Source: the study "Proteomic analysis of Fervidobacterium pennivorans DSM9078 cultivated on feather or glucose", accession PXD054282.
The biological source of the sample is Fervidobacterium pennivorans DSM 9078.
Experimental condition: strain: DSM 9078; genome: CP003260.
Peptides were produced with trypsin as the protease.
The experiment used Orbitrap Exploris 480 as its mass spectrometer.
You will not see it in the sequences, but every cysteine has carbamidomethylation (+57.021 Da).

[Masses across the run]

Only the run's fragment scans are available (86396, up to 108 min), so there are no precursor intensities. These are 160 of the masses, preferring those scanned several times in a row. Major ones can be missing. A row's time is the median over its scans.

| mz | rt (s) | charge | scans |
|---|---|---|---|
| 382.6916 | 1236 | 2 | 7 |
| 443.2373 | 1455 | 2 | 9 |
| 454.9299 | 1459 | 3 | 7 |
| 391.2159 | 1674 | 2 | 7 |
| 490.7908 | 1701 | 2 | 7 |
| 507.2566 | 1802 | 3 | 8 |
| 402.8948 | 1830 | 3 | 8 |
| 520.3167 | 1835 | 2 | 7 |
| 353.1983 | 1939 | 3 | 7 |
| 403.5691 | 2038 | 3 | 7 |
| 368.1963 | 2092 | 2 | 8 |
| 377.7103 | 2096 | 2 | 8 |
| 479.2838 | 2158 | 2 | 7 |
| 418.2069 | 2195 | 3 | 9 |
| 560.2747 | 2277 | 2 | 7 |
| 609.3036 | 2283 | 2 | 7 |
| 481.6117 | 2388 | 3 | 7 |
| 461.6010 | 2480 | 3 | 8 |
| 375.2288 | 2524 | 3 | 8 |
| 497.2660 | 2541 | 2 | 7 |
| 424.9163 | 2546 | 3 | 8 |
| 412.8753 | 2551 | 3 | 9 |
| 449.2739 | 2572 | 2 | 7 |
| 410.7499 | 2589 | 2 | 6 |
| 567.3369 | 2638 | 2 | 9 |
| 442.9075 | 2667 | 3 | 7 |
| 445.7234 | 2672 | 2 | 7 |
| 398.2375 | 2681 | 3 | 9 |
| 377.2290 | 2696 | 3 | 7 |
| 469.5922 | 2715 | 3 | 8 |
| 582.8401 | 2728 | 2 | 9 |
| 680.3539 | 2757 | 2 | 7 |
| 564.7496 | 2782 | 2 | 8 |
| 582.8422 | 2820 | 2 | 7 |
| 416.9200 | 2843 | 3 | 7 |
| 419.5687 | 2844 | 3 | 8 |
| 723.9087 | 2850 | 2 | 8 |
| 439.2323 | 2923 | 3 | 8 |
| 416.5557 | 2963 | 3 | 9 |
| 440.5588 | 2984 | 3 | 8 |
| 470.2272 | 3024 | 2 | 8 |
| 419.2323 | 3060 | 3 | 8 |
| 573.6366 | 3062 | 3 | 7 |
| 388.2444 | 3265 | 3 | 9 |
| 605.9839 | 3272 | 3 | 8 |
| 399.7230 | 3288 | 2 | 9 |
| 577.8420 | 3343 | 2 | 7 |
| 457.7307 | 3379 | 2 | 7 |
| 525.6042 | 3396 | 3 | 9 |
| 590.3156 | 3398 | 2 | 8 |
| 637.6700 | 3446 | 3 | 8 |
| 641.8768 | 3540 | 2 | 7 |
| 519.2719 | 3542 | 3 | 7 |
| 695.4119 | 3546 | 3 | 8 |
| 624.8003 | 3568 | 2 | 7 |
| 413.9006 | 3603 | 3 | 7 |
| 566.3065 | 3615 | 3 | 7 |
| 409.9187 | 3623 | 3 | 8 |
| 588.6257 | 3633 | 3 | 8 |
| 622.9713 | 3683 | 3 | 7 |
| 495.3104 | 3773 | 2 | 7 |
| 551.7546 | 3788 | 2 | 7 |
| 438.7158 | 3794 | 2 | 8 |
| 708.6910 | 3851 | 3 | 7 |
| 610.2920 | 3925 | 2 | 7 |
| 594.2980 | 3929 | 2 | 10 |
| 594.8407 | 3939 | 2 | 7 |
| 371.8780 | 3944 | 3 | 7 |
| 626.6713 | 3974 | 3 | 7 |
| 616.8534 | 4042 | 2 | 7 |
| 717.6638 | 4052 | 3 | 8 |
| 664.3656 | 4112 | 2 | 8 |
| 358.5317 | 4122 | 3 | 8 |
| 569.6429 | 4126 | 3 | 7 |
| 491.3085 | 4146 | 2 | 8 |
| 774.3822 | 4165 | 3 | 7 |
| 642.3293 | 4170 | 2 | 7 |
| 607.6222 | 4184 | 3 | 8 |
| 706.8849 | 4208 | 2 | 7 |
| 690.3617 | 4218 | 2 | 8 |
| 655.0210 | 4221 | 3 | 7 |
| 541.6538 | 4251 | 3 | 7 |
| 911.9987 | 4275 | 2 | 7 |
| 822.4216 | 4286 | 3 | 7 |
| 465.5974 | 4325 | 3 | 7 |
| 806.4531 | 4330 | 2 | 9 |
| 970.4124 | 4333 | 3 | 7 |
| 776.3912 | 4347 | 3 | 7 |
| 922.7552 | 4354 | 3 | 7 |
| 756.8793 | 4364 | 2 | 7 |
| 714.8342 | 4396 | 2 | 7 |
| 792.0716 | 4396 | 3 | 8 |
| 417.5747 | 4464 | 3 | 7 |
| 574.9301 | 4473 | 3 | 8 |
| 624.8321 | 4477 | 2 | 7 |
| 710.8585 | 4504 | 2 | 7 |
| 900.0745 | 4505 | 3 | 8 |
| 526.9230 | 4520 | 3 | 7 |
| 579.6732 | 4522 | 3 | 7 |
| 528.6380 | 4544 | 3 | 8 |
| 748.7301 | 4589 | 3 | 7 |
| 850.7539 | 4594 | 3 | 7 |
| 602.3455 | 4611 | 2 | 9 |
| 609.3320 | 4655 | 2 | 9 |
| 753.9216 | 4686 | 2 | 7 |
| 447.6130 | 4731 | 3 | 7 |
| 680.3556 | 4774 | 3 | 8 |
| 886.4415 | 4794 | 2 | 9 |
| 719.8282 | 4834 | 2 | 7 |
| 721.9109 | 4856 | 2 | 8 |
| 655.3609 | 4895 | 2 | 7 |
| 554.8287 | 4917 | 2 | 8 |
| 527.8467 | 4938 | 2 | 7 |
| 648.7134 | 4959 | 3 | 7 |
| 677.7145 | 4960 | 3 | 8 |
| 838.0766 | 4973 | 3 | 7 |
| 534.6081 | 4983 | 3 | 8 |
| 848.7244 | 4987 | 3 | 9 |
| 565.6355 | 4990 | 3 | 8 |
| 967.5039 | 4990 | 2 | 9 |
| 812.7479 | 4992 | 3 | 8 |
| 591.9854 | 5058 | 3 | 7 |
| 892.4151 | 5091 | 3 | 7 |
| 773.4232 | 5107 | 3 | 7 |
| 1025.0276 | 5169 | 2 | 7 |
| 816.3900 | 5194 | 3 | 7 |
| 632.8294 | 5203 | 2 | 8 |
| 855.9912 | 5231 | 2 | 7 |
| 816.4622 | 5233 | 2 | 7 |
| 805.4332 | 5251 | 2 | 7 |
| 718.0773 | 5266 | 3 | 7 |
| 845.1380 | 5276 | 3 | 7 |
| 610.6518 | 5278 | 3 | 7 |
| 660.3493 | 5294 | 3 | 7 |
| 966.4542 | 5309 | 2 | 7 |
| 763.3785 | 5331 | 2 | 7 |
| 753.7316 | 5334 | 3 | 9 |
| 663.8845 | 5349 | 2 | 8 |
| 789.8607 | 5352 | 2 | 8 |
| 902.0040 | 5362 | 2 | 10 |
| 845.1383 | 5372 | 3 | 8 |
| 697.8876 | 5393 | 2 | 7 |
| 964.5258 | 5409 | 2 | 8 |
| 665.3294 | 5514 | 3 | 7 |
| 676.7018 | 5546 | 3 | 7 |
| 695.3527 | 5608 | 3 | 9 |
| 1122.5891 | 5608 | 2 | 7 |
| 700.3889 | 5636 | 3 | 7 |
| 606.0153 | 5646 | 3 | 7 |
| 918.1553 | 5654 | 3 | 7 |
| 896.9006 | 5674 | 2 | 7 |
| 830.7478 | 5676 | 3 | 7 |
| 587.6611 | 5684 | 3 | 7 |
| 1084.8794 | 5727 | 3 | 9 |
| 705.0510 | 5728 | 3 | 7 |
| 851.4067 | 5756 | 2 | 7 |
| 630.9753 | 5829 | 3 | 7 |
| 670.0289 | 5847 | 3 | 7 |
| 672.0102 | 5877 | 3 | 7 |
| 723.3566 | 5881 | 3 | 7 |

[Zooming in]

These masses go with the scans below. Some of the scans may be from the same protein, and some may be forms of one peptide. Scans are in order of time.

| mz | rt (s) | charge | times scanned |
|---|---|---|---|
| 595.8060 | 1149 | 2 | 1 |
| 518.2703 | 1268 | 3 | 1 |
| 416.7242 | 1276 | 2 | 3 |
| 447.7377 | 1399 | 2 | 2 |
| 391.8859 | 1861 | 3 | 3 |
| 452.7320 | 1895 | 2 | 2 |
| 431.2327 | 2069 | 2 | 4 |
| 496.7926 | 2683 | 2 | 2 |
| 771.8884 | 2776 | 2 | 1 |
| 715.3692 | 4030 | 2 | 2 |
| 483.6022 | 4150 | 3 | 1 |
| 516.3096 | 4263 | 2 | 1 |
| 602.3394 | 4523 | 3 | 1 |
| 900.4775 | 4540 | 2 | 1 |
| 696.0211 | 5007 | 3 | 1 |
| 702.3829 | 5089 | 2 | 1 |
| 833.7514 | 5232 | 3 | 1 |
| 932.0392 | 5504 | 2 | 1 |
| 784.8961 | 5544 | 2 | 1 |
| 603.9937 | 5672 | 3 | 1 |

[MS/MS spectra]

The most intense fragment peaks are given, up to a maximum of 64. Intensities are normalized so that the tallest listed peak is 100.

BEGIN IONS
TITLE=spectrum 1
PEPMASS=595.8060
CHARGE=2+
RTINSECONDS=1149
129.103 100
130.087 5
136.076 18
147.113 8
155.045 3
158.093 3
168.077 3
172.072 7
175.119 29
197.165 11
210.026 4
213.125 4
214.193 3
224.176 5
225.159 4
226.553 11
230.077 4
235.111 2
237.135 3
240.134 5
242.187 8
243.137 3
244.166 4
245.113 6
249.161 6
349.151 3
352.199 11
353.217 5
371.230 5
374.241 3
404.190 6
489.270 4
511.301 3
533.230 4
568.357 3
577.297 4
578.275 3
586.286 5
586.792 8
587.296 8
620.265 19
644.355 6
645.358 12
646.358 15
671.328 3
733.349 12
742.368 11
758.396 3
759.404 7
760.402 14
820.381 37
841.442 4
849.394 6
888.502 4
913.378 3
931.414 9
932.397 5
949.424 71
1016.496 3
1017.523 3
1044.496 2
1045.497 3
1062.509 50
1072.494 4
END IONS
Rank 1: KLESLSENDR - 99%
Labelled peaks: 949.424 y8+, 1062.509 y9+, 820.381 y7+, 175.119 y1+, 620.265 y5+, 733.349 y6+, 931.414 y8-H2O+, 587.296 precursor-NH3++, 242.187 b2+, 404.190 y3+, 353.217 b3-H2O+, 371.230 b3+, 932.397 y8-NH3+, 224.176 b2-H2O+, 225.159 b2-NH3+, 230.077 int ND, 533.230 y4+, 214.193 a2+, 1016.496 b9+, 158.093 y1-NH3+, 1045.497 y9-H2O+ isotope, 1044.496 y9-H2O+

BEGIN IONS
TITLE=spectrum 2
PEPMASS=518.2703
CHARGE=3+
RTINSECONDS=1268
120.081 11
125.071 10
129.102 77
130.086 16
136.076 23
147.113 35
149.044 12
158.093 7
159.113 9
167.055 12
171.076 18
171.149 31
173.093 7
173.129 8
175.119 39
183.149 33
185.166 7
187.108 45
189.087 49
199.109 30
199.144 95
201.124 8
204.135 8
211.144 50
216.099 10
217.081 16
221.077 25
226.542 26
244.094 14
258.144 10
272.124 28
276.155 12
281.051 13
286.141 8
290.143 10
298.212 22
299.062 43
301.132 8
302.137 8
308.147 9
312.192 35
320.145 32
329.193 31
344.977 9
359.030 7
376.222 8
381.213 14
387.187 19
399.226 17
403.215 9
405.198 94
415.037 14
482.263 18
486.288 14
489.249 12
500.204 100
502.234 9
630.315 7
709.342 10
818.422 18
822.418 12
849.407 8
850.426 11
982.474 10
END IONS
Rank 1: KLESLSENDRAYK - 90%
Labelled peaks: 129.102 y1-H2O+, 147.113 y1+, 136.076 Y immonium, 130.086 y1-NH3+, 381.213 y3+, 982.474 y8+

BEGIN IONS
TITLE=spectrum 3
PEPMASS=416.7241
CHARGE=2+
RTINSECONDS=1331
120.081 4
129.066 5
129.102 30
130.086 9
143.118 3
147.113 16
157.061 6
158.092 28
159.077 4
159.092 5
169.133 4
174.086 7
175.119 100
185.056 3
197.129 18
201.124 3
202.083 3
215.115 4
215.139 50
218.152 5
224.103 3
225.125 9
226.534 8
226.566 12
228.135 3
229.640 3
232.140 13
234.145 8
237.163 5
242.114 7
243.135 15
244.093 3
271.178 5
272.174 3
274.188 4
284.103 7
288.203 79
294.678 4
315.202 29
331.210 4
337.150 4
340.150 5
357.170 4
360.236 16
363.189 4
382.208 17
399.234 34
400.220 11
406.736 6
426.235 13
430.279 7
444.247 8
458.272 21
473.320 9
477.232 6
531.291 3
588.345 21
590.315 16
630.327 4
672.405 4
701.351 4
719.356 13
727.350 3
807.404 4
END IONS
Rank 1: LELNESK - 99%
Labelled peaks: 215.139 a2+, 129.102 y1-H2O+, 147.113 y1+, 590.315 y5+, 243.135 b2+, 719.356 y6+, 130.086 y1-NH3+, 225.125 b2-H2O+, 234.145 y2+, 477.232 y4+, 701.351 y6-H2O+, 363.189 y3+

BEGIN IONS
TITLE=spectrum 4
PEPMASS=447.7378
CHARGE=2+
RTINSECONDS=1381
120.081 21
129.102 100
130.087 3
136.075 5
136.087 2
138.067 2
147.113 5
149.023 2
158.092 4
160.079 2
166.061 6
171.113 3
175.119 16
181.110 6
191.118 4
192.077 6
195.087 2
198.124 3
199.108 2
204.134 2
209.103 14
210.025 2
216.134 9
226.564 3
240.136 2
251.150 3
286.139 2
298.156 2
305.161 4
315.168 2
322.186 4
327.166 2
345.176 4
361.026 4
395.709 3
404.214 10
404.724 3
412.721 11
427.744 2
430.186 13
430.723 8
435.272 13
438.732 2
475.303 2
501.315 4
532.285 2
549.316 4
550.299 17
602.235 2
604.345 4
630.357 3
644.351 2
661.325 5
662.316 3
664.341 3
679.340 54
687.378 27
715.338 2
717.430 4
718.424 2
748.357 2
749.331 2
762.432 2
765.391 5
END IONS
Rank 1: SKEDIFR - 99%
Labelled peaks: 679.340 y5+, 120.081 F immonium, 550.299 y4+, 175.119 y1+, 435.272 y3+, 216.134 b2+, 661.325 y5-H2O+, 322.186 y2+, 345.176 b3+, 158.092 y1-NH3+, 305.161 y2-NH3+, 395.709 y6-NH3++, 198.124 b2-H2O+, 662.316 y5-NH3+, 199.108 b2-NH3+, 532.285 y4-H2O+, 438.732 precursor-H2O++, 327.166 b3-H2O+

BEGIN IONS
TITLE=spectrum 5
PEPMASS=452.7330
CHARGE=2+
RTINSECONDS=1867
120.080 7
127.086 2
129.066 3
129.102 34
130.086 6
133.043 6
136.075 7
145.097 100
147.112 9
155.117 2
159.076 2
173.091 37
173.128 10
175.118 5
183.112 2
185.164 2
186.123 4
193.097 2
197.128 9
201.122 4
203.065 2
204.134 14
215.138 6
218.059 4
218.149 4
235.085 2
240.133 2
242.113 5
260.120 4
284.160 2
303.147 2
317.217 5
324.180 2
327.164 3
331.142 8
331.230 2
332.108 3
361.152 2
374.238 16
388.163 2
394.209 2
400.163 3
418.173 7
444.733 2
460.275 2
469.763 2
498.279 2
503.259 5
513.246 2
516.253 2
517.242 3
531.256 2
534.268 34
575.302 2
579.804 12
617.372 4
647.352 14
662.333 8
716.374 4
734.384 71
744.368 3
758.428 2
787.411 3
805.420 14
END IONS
Rank 1: ELSDELAK - 90%
Labelled peaks: 129.102 y1-H2O+, 147.112 y1+, 662.333 y6+, 215.138 a2+, 130.086 y1-NH3+, 218.149 y2+, 201.122 y2-NH3+, 575.302 y5+, 460.275 y4+, 331.230 y3+

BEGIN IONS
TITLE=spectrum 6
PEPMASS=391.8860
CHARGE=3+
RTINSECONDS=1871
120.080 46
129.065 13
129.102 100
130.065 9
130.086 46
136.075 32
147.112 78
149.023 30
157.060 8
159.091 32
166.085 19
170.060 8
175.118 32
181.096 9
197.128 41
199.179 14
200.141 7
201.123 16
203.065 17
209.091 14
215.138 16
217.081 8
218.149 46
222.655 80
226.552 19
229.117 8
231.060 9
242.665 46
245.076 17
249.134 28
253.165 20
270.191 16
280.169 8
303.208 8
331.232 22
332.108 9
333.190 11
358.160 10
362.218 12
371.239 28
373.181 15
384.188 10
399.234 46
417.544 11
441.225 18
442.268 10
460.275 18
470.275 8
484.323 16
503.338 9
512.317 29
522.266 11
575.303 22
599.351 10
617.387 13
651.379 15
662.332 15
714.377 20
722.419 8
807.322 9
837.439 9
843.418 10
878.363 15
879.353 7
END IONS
Compared with scan 5, this peptide measures about 269.18 Da heavier. Recurring here: that scan's y1+, y2+, y3+, y4+, y5+ and y6+.
Rank 1: IRELSDELAK - 99%
Labelled peaks: 129.102 y1-H2O+, 147.112 y1+, 218.149 y2+, 399.234 b3+, 130.086 y1-NH3+, 512.317 b4+, 371.239 a3+, 331.232 y3+, 575.303 y5+, 253.165 b2-NH3+, 714.377 b6+, 460.275 y4+, 484.323 a4+, 201.123 y2-NH3+, 270.191 b2+, 662.332 y6+, 522.266 y9-NH3++, 442.268 y4-H2O+, 358.160 int DEL, 599.351 b5+, 843.418 b7+, 332.108 int SDE, 200.141 y2-H2O+

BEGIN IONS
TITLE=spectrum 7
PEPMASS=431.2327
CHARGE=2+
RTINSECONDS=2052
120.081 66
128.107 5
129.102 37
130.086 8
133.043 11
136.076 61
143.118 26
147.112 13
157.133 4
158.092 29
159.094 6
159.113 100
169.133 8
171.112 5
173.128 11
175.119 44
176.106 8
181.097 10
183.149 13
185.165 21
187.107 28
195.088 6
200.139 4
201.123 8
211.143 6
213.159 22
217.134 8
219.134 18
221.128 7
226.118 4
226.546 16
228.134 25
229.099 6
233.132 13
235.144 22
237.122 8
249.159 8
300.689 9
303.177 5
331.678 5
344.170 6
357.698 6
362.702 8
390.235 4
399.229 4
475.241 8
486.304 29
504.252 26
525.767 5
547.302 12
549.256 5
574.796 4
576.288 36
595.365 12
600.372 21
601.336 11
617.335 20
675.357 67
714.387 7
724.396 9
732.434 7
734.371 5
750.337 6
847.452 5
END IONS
Rank 1: SVVTNWR - 55%
Labelled peaks: 159.113 a2+, 675.357 y5+, 175.119 y1+, 576.288 y4+, 158.092 y1-NH3+, 187.107 b2+, 475.241 y3+, 159.094 W immonium, 344.170 y2-NH3+

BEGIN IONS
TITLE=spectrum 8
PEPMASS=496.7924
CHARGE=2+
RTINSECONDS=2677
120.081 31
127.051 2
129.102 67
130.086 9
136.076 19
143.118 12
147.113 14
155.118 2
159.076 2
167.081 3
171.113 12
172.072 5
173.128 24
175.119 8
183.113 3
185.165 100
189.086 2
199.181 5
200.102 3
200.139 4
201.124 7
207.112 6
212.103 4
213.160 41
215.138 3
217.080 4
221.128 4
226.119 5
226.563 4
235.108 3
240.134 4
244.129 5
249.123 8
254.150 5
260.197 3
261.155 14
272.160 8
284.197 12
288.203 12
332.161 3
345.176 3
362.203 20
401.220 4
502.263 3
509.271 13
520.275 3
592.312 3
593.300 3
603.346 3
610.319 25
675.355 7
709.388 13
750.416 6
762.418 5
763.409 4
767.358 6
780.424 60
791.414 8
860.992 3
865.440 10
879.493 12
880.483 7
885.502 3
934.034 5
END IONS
Rank 1: IVAVTFTNK - 99%
Labelled peaks: 185.165 a2+, 129.102 y1-H2O+, 780.424 y7+, 213.160 b2+, 120.081 F immonium, 610.319 y5+, 173.128 int VT-CO, 362.203 y3+, 261.155 y2+, 147.113 y1+, 709.388 y6+, 509.271 y4+, 143.118 int VA-CO, 171.113 int VA, 284.197 b3+, 879.493 y8+, 130.086 y1-NH3+, 272.160 int AVT, 249.123 int TF, 201.124 int VT, 244.129 y2-NH3+, 762.418 y7-H2O+, 254.150 int AVT-H2O, 221.128 int TF-CO, 345.176 y3-NH3+, 183.113 int VT-H2O, 592.312 y5-H2O+

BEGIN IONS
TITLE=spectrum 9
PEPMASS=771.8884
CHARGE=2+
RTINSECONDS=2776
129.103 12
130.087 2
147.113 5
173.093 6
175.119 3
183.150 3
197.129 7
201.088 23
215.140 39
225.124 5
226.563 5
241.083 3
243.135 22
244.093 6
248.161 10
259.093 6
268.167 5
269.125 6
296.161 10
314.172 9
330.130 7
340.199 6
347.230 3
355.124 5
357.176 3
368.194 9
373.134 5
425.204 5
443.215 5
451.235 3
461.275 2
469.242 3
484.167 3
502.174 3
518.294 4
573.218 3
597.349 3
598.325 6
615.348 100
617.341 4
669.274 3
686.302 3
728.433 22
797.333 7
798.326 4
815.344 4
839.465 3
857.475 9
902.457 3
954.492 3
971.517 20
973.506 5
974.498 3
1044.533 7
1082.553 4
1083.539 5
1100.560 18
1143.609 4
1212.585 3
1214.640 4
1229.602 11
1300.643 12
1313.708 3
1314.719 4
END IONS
Rank 1: ELAEENELPGNVTK - 99%
Labelled peaks: 615.348 y6+, 215.140 a2+, 201.088 int AE, 728.433 y7+, 243.135 b2+, 971.517 y9+, 1100.560 y10+, 1300.643 y12+, 129.103 y1-H2O+, 1229.602 y11+, 296.161 b3-H2O+, 248.161 y2+, 857.475 y8+, 368.194 int PGNV, 314.172 b3+, 797.333 b7-H2O+, 330.130 int AEE, 259.093 int EE, 269.125 int PGN, 598.325 y6-NH3+, 173.093 int AE-CO, 244.093 int EN, 225.124 b2-H2O+, 373.134 int EEN, 355.124 int EEN-H2O, 425.204 b4-H2O+, 443.215 b4+, 268.167 int LPG, 1083.539 y10-NH3+, 147.113 y1+, 518.294 y5+, 1082.553 y10-H2O+, 815.344 b7+, 469.242 int PGNVT, 686.302 b6+, 347.230 y3+, 669.274 b6-NH3+, 839.465 y8-H2O+, 357.176 int NEL, 1212.585 y11-NH3+, 954.492 y9-NH3+, 241.083 int EE-H2O, 461.275 y4+, 130.087 y1-NH3+

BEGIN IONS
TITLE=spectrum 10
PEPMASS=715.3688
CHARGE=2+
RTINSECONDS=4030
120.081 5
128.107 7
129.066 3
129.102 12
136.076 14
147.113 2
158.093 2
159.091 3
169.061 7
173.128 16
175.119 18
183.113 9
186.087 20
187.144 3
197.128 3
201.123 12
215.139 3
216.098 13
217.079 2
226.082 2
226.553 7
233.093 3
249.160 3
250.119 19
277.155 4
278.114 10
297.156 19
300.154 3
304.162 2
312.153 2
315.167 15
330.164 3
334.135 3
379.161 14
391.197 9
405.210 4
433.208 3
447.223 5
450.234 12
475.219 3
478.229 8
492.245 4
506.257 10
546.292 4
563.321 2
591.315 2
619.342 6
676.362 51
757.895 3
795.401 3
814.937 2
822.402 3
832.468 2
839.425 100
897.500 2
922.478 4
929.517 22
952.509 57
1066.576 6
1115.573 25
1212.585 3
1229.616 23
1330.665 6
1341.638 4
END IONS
Rank 1: VTNYLYGLTTER - 99%
Labelled peaks: 839.425 y7+, 952.509 y8+, 676.362 y6+, 1115.573 y9+, 1229.616 y10+, 297.156 b3-H2O+, 250.119 int NY-CO, 175.119 y1+, 173.128 a2+, 315.167 b3+, 379.161 int TNY, 136.076 Y immonium, 216.098 int TN, 201.123 b2+, 450.234 a4+, 506.257 y4+, 278.114 int NY, 183.113 b2-H2O+, 391.197 int NYL, 478.229 b4+, 619.342 y5+, 1330.665 y11+, 277.155 int YL, 492.245 int TNYL, 405.210 y3+, 249.160 int YL-CO, 822.402 y7-NH3+, 1212.585 y10-NH3+, 187.144 int LT-CO, 215.139 int LT, 197.128 int LT-H2O, 304.162 y2+, 158.093 y1-NH3+, 591.315 b5+, 563.321 a5+

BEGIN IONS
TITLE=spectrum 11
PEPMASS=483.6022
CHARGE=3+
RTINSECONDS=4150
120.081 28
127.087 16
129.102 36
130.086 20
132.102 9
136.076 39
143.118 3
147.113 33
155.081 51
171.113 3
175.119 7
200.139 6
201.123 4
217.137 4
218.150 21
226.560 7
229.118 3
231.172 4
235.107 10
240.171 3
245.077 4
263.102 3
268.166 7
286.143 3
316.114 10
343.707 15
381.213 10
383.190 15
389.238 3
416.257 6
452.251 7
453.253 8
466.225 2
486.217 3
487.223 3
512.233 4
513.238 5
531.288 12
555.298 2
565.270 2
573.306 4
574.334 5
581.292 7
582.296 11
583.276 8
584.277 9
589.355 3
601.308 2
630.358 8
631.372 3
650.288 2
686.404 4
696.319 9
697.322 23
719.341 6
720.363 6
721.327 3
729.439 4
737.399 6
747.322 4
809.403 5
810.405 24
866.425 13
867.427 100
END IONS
Rank 1: AKEMLFVVDLQR - 90%
Labelled peaks: 120.081 F immonium, 531.288 y4+, 630.358 y5+, 175.119 y1+, 416.257 y3+, 200.139 b2+, 573.306 b5+, 555.298 b5-H2O+

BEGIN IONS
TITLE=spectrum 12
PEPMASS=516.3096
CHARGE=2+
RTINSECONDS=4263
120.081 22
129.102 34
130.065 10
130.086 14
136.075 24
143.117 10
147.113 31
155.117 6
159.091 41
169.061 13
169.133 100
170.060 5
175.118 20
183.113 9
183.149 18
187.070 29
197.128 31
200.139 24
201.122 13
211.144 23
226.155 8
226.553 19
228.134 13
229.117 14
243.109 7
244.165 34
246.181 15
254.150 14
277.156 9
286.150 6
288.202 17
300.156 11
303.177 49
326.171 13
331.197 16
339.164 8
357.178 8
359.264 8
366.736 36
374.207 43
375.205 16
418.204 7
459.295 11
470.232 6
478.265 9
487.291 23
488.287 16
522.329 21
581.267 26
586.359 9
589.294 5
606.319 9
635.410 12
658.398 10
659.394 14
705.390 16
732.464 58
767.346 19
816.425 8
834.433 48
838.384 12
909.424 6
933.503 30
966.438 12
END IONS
Rank 1: EGIPLYIVK - 99%
Labelled peaks: 732.464 y6+, 374.207 int PLY, 366.736 y6++, 129.102 y1-H2O+, 147.113 y1+, 187.070 b2+, 136.075 Y immonium, 487.291 int IPLY, 522.329 y4+, 246.181 y2+, 130.086 y1-NH3+, 169.061 b2-H2O+, 635.410 y5+, 300.156 b3+, 586.359 int PLYIV, 359.264 y3+

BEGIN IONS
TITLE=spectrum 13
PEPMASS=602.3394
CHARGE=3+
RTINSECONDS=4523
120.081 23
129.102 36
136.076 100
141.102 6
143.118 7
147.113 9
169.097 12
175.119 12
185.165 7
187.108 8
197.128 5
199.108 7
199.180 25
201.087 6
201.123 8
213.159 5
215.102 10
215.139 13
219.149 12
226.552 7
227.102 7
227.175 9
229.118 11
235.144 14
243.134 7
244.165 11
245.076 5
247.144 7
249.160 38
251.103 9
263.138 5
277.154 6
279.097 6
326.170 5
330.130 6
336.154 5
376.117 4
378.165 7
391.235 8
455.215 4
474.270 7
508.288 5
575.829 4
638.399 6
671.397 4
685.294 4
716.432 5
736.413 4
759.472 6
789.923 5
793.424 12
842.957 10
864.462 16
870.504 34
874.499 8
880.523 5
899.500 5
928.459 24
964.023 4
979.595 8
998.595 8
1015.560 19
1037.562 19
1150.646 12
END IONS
Rank 1: LLEAEVIYDKTEILR - 90%
Labelled peaks: 136.076 Y immonium, 199.180 a2+, 1037.562 y8+, 175.119 y1+, 1150.646 y9+, 227.175 b2+, 874.499 y7+, 330.130 int EAE, 759.472 y6+, 789.923 y13++, 575.829 y9++

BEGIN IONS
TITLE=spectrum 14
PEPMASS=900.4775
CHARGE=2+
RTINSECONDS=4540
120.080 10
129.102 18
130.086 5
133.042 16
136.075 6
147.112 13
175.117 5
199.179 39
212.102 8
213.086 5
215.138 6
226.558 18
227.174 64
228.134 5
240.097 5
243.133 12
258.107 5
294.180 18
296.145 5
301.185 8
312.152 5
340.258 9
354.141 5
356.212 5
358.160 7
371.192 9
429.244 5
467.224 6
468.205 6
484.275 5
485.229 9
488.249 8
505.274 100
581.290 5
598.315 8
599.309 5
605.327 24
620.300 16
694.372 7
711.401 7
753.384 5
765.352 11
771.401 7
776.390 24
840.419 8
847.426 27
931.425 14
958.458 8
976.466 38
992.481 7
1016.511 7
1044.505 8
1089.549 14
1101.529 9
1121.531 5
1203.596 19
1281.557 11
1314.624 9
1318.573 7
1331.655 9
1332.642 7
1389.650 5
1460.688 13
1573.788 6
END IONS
Rank 1: ILIEQNIEAGVDPNFK - 99%
Labelled peaks: 505.274 y4+, 227.174 b2+, 199.179 a2+, 976.466 y9+, 847.426 y8+, 776.390 y7+, 1203.596 y11+, 294.180 y2+, 129.102 y1-H2O+, 620.300 y5+, 1089.549 y10+, 147.112 y1+, 1460.688 y13+, 243.133 int IE, 120.080 F immonium, 1314.624 y12-NH3+, 371.192 int IEQ, 1331.655 y12+, 340.258 b3+, 958.458 y9-H2O+, 488.249 y4-NH3+, 212.102 int PN, 711.401 b6+, 694.372 b6-NH3+, 215.138 int IE-CO, 1573.788 y14+, 130.086 y1-NH3+, 258.107 int EQ, 228.134 int NI, 312.152 int VDP, 240.097 int EQ-H2O, 213.086 int DP, 484.275 int LIEQ
Probably co-isolated: VRVDEATCIGCGVCENLCPDVFK, 3+, precursor 900.07. Ions: 599.309 b5+, 605.327 y5+, 765.352 y6+, 771.401 b7+, 931.425 b8+, 992.481 y8+, 1044.505 b9+, 1101.529 b10+, 1121.531 y9+, 1281.557 y10+, 1318.573 b12+

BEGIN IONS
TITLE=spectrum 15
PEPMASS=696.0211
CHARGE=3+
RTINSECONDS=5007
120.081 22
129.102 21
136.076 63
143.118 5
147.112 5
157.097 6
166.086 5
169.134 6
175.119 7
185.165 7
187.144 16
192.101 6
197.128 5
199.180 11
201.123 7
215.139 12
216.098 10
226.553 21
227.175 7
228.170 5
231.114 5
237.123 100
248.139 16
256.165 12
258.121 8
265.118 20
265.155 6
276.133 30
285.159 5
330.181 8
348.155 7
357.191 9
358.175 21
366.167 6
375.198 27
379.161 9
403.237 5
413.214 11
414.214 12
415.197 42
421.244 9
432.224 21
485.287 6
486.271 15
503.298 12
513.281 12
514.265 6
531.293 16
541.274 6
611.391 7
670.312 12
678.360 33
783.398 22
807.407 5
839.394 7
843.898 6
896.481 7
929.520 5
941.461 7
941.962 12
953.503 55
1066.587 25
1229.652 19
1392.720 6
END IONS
Rank 1: TYTLTNYYIGILEQHEK - 99%
Labelled peaks: 237.123 a2+, 136.076 Y immonium, 953.503 y8+, 1066.587 y9+, 783.398 y6+, 129.102 y1-H2O+, 265.118 b2+, 1229.652 y10+, 670.312 y5+, 413.214 y3+, 379.161 int TNY, 348.155 b3-H2O+, 839.394 b7-H2O+, 896.481 y7+, 541.274 y4+, 366.167 b3+, 1392.720 y11+, 147.112 y1+

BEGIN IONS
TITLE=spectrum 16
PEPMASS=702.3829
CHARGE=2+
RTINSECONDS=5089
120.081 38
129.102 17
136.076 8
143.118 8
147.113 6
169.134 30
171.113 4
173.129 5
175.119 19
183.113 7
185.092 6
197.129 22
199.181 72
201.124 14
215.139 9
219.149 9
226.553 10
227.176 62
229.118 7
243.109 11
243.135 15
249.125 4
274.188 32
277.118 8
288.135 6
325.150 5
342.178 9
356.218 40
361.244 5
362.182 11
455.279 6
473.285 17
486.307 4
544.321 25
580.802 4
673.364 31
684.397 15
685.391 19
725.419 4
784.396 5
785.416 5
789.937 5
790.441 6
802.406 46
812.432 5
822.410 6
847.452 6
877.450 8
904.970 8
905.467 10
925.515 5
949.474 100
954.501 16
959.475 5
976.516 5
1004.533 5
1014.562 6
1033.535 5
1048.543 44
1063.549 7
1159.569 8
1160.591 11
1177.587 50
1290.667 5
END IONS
Rank 1: LLEVFEEAGGALR - 99%
Labelled peaks: 949.474 y9+, 199.181 a2+, 227.176 b2+, 1177.587 y11+, 802.406 y8+, 1048.543 y10+, 356.218 b3+, 120.081 F immonium, 673.364 y7+, 544.321 y6+, 175.119 y1+, 473.285 y5+, 243.135 int LE, 201.124 int EV-CO, 215.139 int LE-CO, 1159.569 y11-H2O+, 277.118 int FE, 229.118 int EV, 784.396 y8-H2O+, 1290.667 y12+, 249.125 int FE-CO

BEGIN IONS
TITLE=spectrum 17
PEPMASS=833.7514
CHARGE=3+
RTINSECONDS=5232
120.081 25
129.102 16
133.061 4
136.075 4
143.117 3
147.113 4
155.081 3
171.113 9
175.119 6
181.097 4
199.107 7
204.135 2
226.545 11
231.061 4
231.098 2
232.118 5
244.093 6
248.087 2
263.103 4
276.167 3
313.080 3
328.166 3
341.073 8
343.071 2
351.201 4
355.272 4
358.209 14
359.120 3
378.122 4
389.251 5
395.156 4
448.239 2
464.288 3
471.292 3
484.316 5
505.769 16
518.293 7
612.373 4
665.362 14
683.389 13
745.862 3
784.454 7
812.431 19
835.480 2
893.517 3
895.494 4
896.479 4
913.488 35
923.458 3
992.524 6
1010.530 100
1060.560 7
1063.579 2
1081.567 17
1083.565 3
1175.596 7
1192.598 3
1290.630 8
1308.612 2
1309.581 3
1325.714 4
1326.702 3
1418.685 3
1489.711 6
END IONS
Rank 1: KLLEQATEFDDQAPTFFELTR - 99%
Labelled peaks: 1010.530 y8+, 120.081 F immonium, 812.431 y6+, 1081.567 y9+, 505.769 y8++, 665.362 y5+, 171.113 int PT-CO, 1290.630 b11+, 518.293 y4+, 199.107 int PT, 784.454 b7+, 1060.560 b9+, 1175.596 b10+, 175.119 y1+, 244.093 int DQ, 992.524 y8-H2O+, 1489.711 b13+, 389.251 y3+, 484.316 b4+, 181.097 int PT-H2O, 263.103 int FD, 612.373 b5+, 231.061 int DD, 896.479 b8-NH3+, 895.494 b8-H2O+, 355.272 b3+, 359.120 int DDQ, 1418.685 b12+, 276.167 y2+, 1192.598 y10-NH3+, 231.098 int TE, 448.239 y7-H2O++

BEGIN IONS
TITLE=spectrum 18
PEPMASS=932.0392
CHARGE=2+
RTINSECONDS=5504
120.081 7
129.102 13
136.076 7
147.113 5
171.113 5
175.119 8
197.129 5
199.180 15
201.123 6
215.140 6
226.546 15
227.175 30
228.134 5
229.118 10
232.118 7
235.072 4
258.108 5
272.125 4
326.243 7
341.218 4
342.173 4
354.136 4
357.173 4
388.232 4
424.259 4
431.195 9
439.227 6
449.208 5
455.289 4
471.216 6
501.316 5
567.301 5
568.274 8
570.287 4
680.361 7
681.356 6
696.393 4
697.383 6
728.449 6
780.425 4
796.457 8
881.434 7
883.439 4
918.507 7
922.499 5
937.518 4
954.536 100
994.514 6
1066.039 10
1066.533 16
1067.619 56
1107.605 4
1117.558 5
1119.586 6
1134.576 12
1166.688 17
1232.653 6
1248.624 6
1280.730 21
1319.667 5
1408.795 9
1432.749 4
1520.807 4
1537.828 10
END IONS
Rank 1: LLVEQNVLPENILNVR - 99%
Labelled peaks: 954.536 y8+, 1067.619 y9+, 227.175 b2+, 1280.730 y11+, 1166.688 y10+, 199.180 a2+, 229.118 int VE, 1537.828 y13+, 1408.795 y12+, 175.119 y1+, 796.457 b7+, 326.243 b3+, 680.361 b6-NH3+, 697.383 b6+, 1232.653 b11-NH3+, 201.123 int VE-CO, 228.134 int NI, 501.316 y4+, 258.108 int EQ, 937.518 y8-NH3+, 455.289 b4+, 341.218 int NIL, 388.232 y3+, 424.259 int NVLP, 1520.807 y13-NH3+
Probably co-isolated: LTM(+15.99)SITPPLMEMLANPDLQNKYEK, 3+, precursor 931.80. Ions: 147.113 y1+, 215.140 b2+, 449.208 b4+, 681.356 y5+, 922.499 y7+, 1134.576 y9+, 1248.624 y10+, 1319.667 y11+, 1432.749 y12+

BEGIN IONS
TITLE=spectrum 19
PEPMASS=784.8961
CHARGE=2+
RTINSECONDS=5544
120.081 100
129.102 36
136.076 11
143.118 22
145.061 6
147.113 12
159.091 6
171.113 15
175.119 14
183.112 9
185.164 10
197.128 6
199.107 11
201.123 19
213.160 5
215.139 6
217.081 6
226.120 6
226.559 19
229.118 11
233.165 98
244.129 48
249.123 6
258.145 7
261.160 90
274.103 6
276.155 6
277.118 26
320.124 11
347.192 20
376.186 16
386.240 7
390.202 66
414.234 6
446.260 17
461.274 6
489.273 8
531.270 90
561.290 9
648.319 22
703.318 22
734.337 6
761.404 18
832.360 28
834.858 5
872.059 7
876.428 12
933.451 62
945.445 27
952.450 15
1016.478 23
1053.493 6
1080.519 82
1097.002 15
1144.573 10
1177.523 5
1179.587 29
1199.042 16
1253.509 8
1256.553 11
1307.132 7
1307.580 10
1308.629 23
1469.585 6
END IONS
Rank 1: LFEVFGDISDVAEK - 99%
Labelled peaks: 120.081 F immonium, 233.165 a2+, 261.160 b2+, 1080.519 y10+, 390.202 b3+, 933.451 y9+, 129.102 y1-H2O+, 1179.587 y11+, 277.118 int FE, 1308.629 y12+, 648.319 y6+, 143.118 int VA-CO, 347.192 y3+, 201.123 int IS, 761.404 y7+, 446.260 y4+, 376.186 int FEV, 171.113 int VA, 876.428 y8+, 147.113 y1+, 320.124 int FGD, 229.118 int EV, 561.290 y5+, 183.112 int IS-H2O, 489.273 b4+, 258.145 y2-H2O+, 249.123 int FE-CO, 461.274 a4+, 276.155 y2+

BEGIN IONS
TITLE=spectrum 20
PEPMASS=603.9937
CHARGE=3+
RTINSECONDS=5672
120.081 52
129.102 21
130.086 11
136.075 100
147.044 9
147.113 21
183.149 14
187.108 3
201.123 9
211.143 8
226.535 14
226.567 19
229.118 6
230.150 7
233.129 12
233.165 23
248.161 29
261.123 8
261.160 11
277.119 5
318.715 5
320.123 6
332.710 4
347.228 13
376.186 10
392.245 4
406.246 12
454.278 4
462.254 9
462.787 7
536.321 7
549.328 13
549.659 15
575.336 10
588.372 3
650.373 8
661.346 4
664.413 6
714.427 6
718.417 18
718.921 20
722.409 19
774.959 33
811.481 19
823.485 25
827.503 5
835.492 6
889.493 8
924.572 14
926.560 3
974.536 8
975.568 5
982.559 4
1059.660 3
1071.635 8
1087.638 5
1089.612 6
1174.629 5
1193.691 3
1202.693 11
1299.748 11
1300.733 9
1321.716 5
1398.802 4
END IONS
Relative to scan 19, this peptide measures about 241.18 Da heavier. Shared peaks include scan 19's b2+ and y1+. Moved by the same mass: scan 19's y3+ to 588.372 (y5+ here), y6+ to 889.493 (y8+ here), y9+ to 1174.629 (y11+ here).
Rank 1: LFEVFGDISDVAEKIK - 90%
Labelled peaks: 120.081 F immonium, 233.165 a2+, 129.102 y1-H2O+, 147.113 y1+, 130.086 y1-NH3+, 261.160 b2+, 889.493 y8+, 1174.629 y11+, 661.346 y12++, 588.372 y5+
Probably co-isolated: YPLSRPLFIFIDVTK, 3+, precursor 603.68. Ions: 248.161 y2+, 261.123 b2+, 347.228 y3+, 462.254 y4+, 575.336 y5+, 722.409 y6+, 835.492 y7+, 982.559 y8+

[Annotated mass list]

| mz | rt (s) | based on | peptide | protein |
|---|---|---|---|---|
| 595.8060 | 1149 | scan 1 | KLESLSENDR | DNA 3'-5' helicase (H9UE43) |
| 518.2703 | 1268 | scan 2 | KLESLSENDRAYK | DNA 3'-5' helicase (H9UE43) |
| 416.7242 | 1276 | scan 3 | LELNESK | DNA 3'-5' helicase (H9UE43) |
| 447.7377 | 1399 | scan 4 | SKEDIFR | DNA 3'-5' helicase (H9UE43) |
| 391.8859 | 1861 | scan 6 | IRELSDELAK | DNA 3'-5' helicase (H9UE43) |
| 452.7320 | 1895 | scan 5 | ELSDELAK | DNA 3'-5' helicase (H9UE43) |
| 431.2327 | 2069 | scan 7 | SVVTNWR (uncertain) | DNA 3'-5' helicase (H9UE43), if the peptide is right |
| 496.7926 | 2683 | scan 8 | IVAVTFTNK | DNA 3'-5' helicase (H9UE43) |
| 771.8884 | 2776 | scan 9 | ELAEENELPGNVTK | DNA 3'-5' helicase (H9UE43) |
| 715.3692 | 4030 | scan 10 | VTNYLYGLTTER | DNA 3'-5' helicase (H9UE43) |
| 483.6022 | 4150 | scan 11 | AKEMLFVVDLQR | DNA 3'-5' helicase (H9UE43) |
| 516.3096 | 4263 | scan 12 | EGIPLYIVK | DNA 3'-5' helicase (H9UE43) |
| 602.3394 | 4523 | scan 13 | LLEAEVIYDKTEILR | DNA 3'-5' helicase (H9UE43) |
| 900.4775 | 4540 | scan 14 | ILIEQNIEAGVDPNFK | DNA 3'-5' helicase (H9UE43) |
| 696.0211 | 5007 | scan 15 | TYTLTNYYIGILEQHEK | DNA 3'-5' helicase (H9UE43) |
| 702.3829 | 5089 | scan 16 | LLEVFEEAGGALR | DNA 3'-5' helicase (H9UE43) |
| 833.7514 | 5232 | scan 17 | KLLEQATEFDDQAPTFFELTR | DNA 3'-5' helicase (H9UE43) |
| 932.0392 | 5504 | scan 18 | LLVEQNVLPENILNVR | DNA 3'-5' helicase (H9UE43) |
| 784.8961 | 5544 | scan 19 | LFEVFGDISDVAEK | DNA 3'-5' helicase (H9UE43) |
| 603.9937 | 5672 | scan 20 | LFEVFGDISDVAEKIK | DNA 3'-5' helicase (H9UE43) |

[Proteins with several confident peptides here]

- Scans 1, 2, 3, 4, 5, 6, 8, 9, 10, 11, 12, 13, 14, 15, 16, 17, 18, 19 and 20: 19 peptides of DNA 3'-5' helicase (Ferpe_1733, H9UE43). These scans cover residues 39-55, 65-73, 89-101, 125-140, 179-190, 194-226, 234-240, 245-257, 614-622, 704-717, 766-786, 882-896, 905-916 and 1079-1094 of its 1222 residues. Scan 7 may belong here too.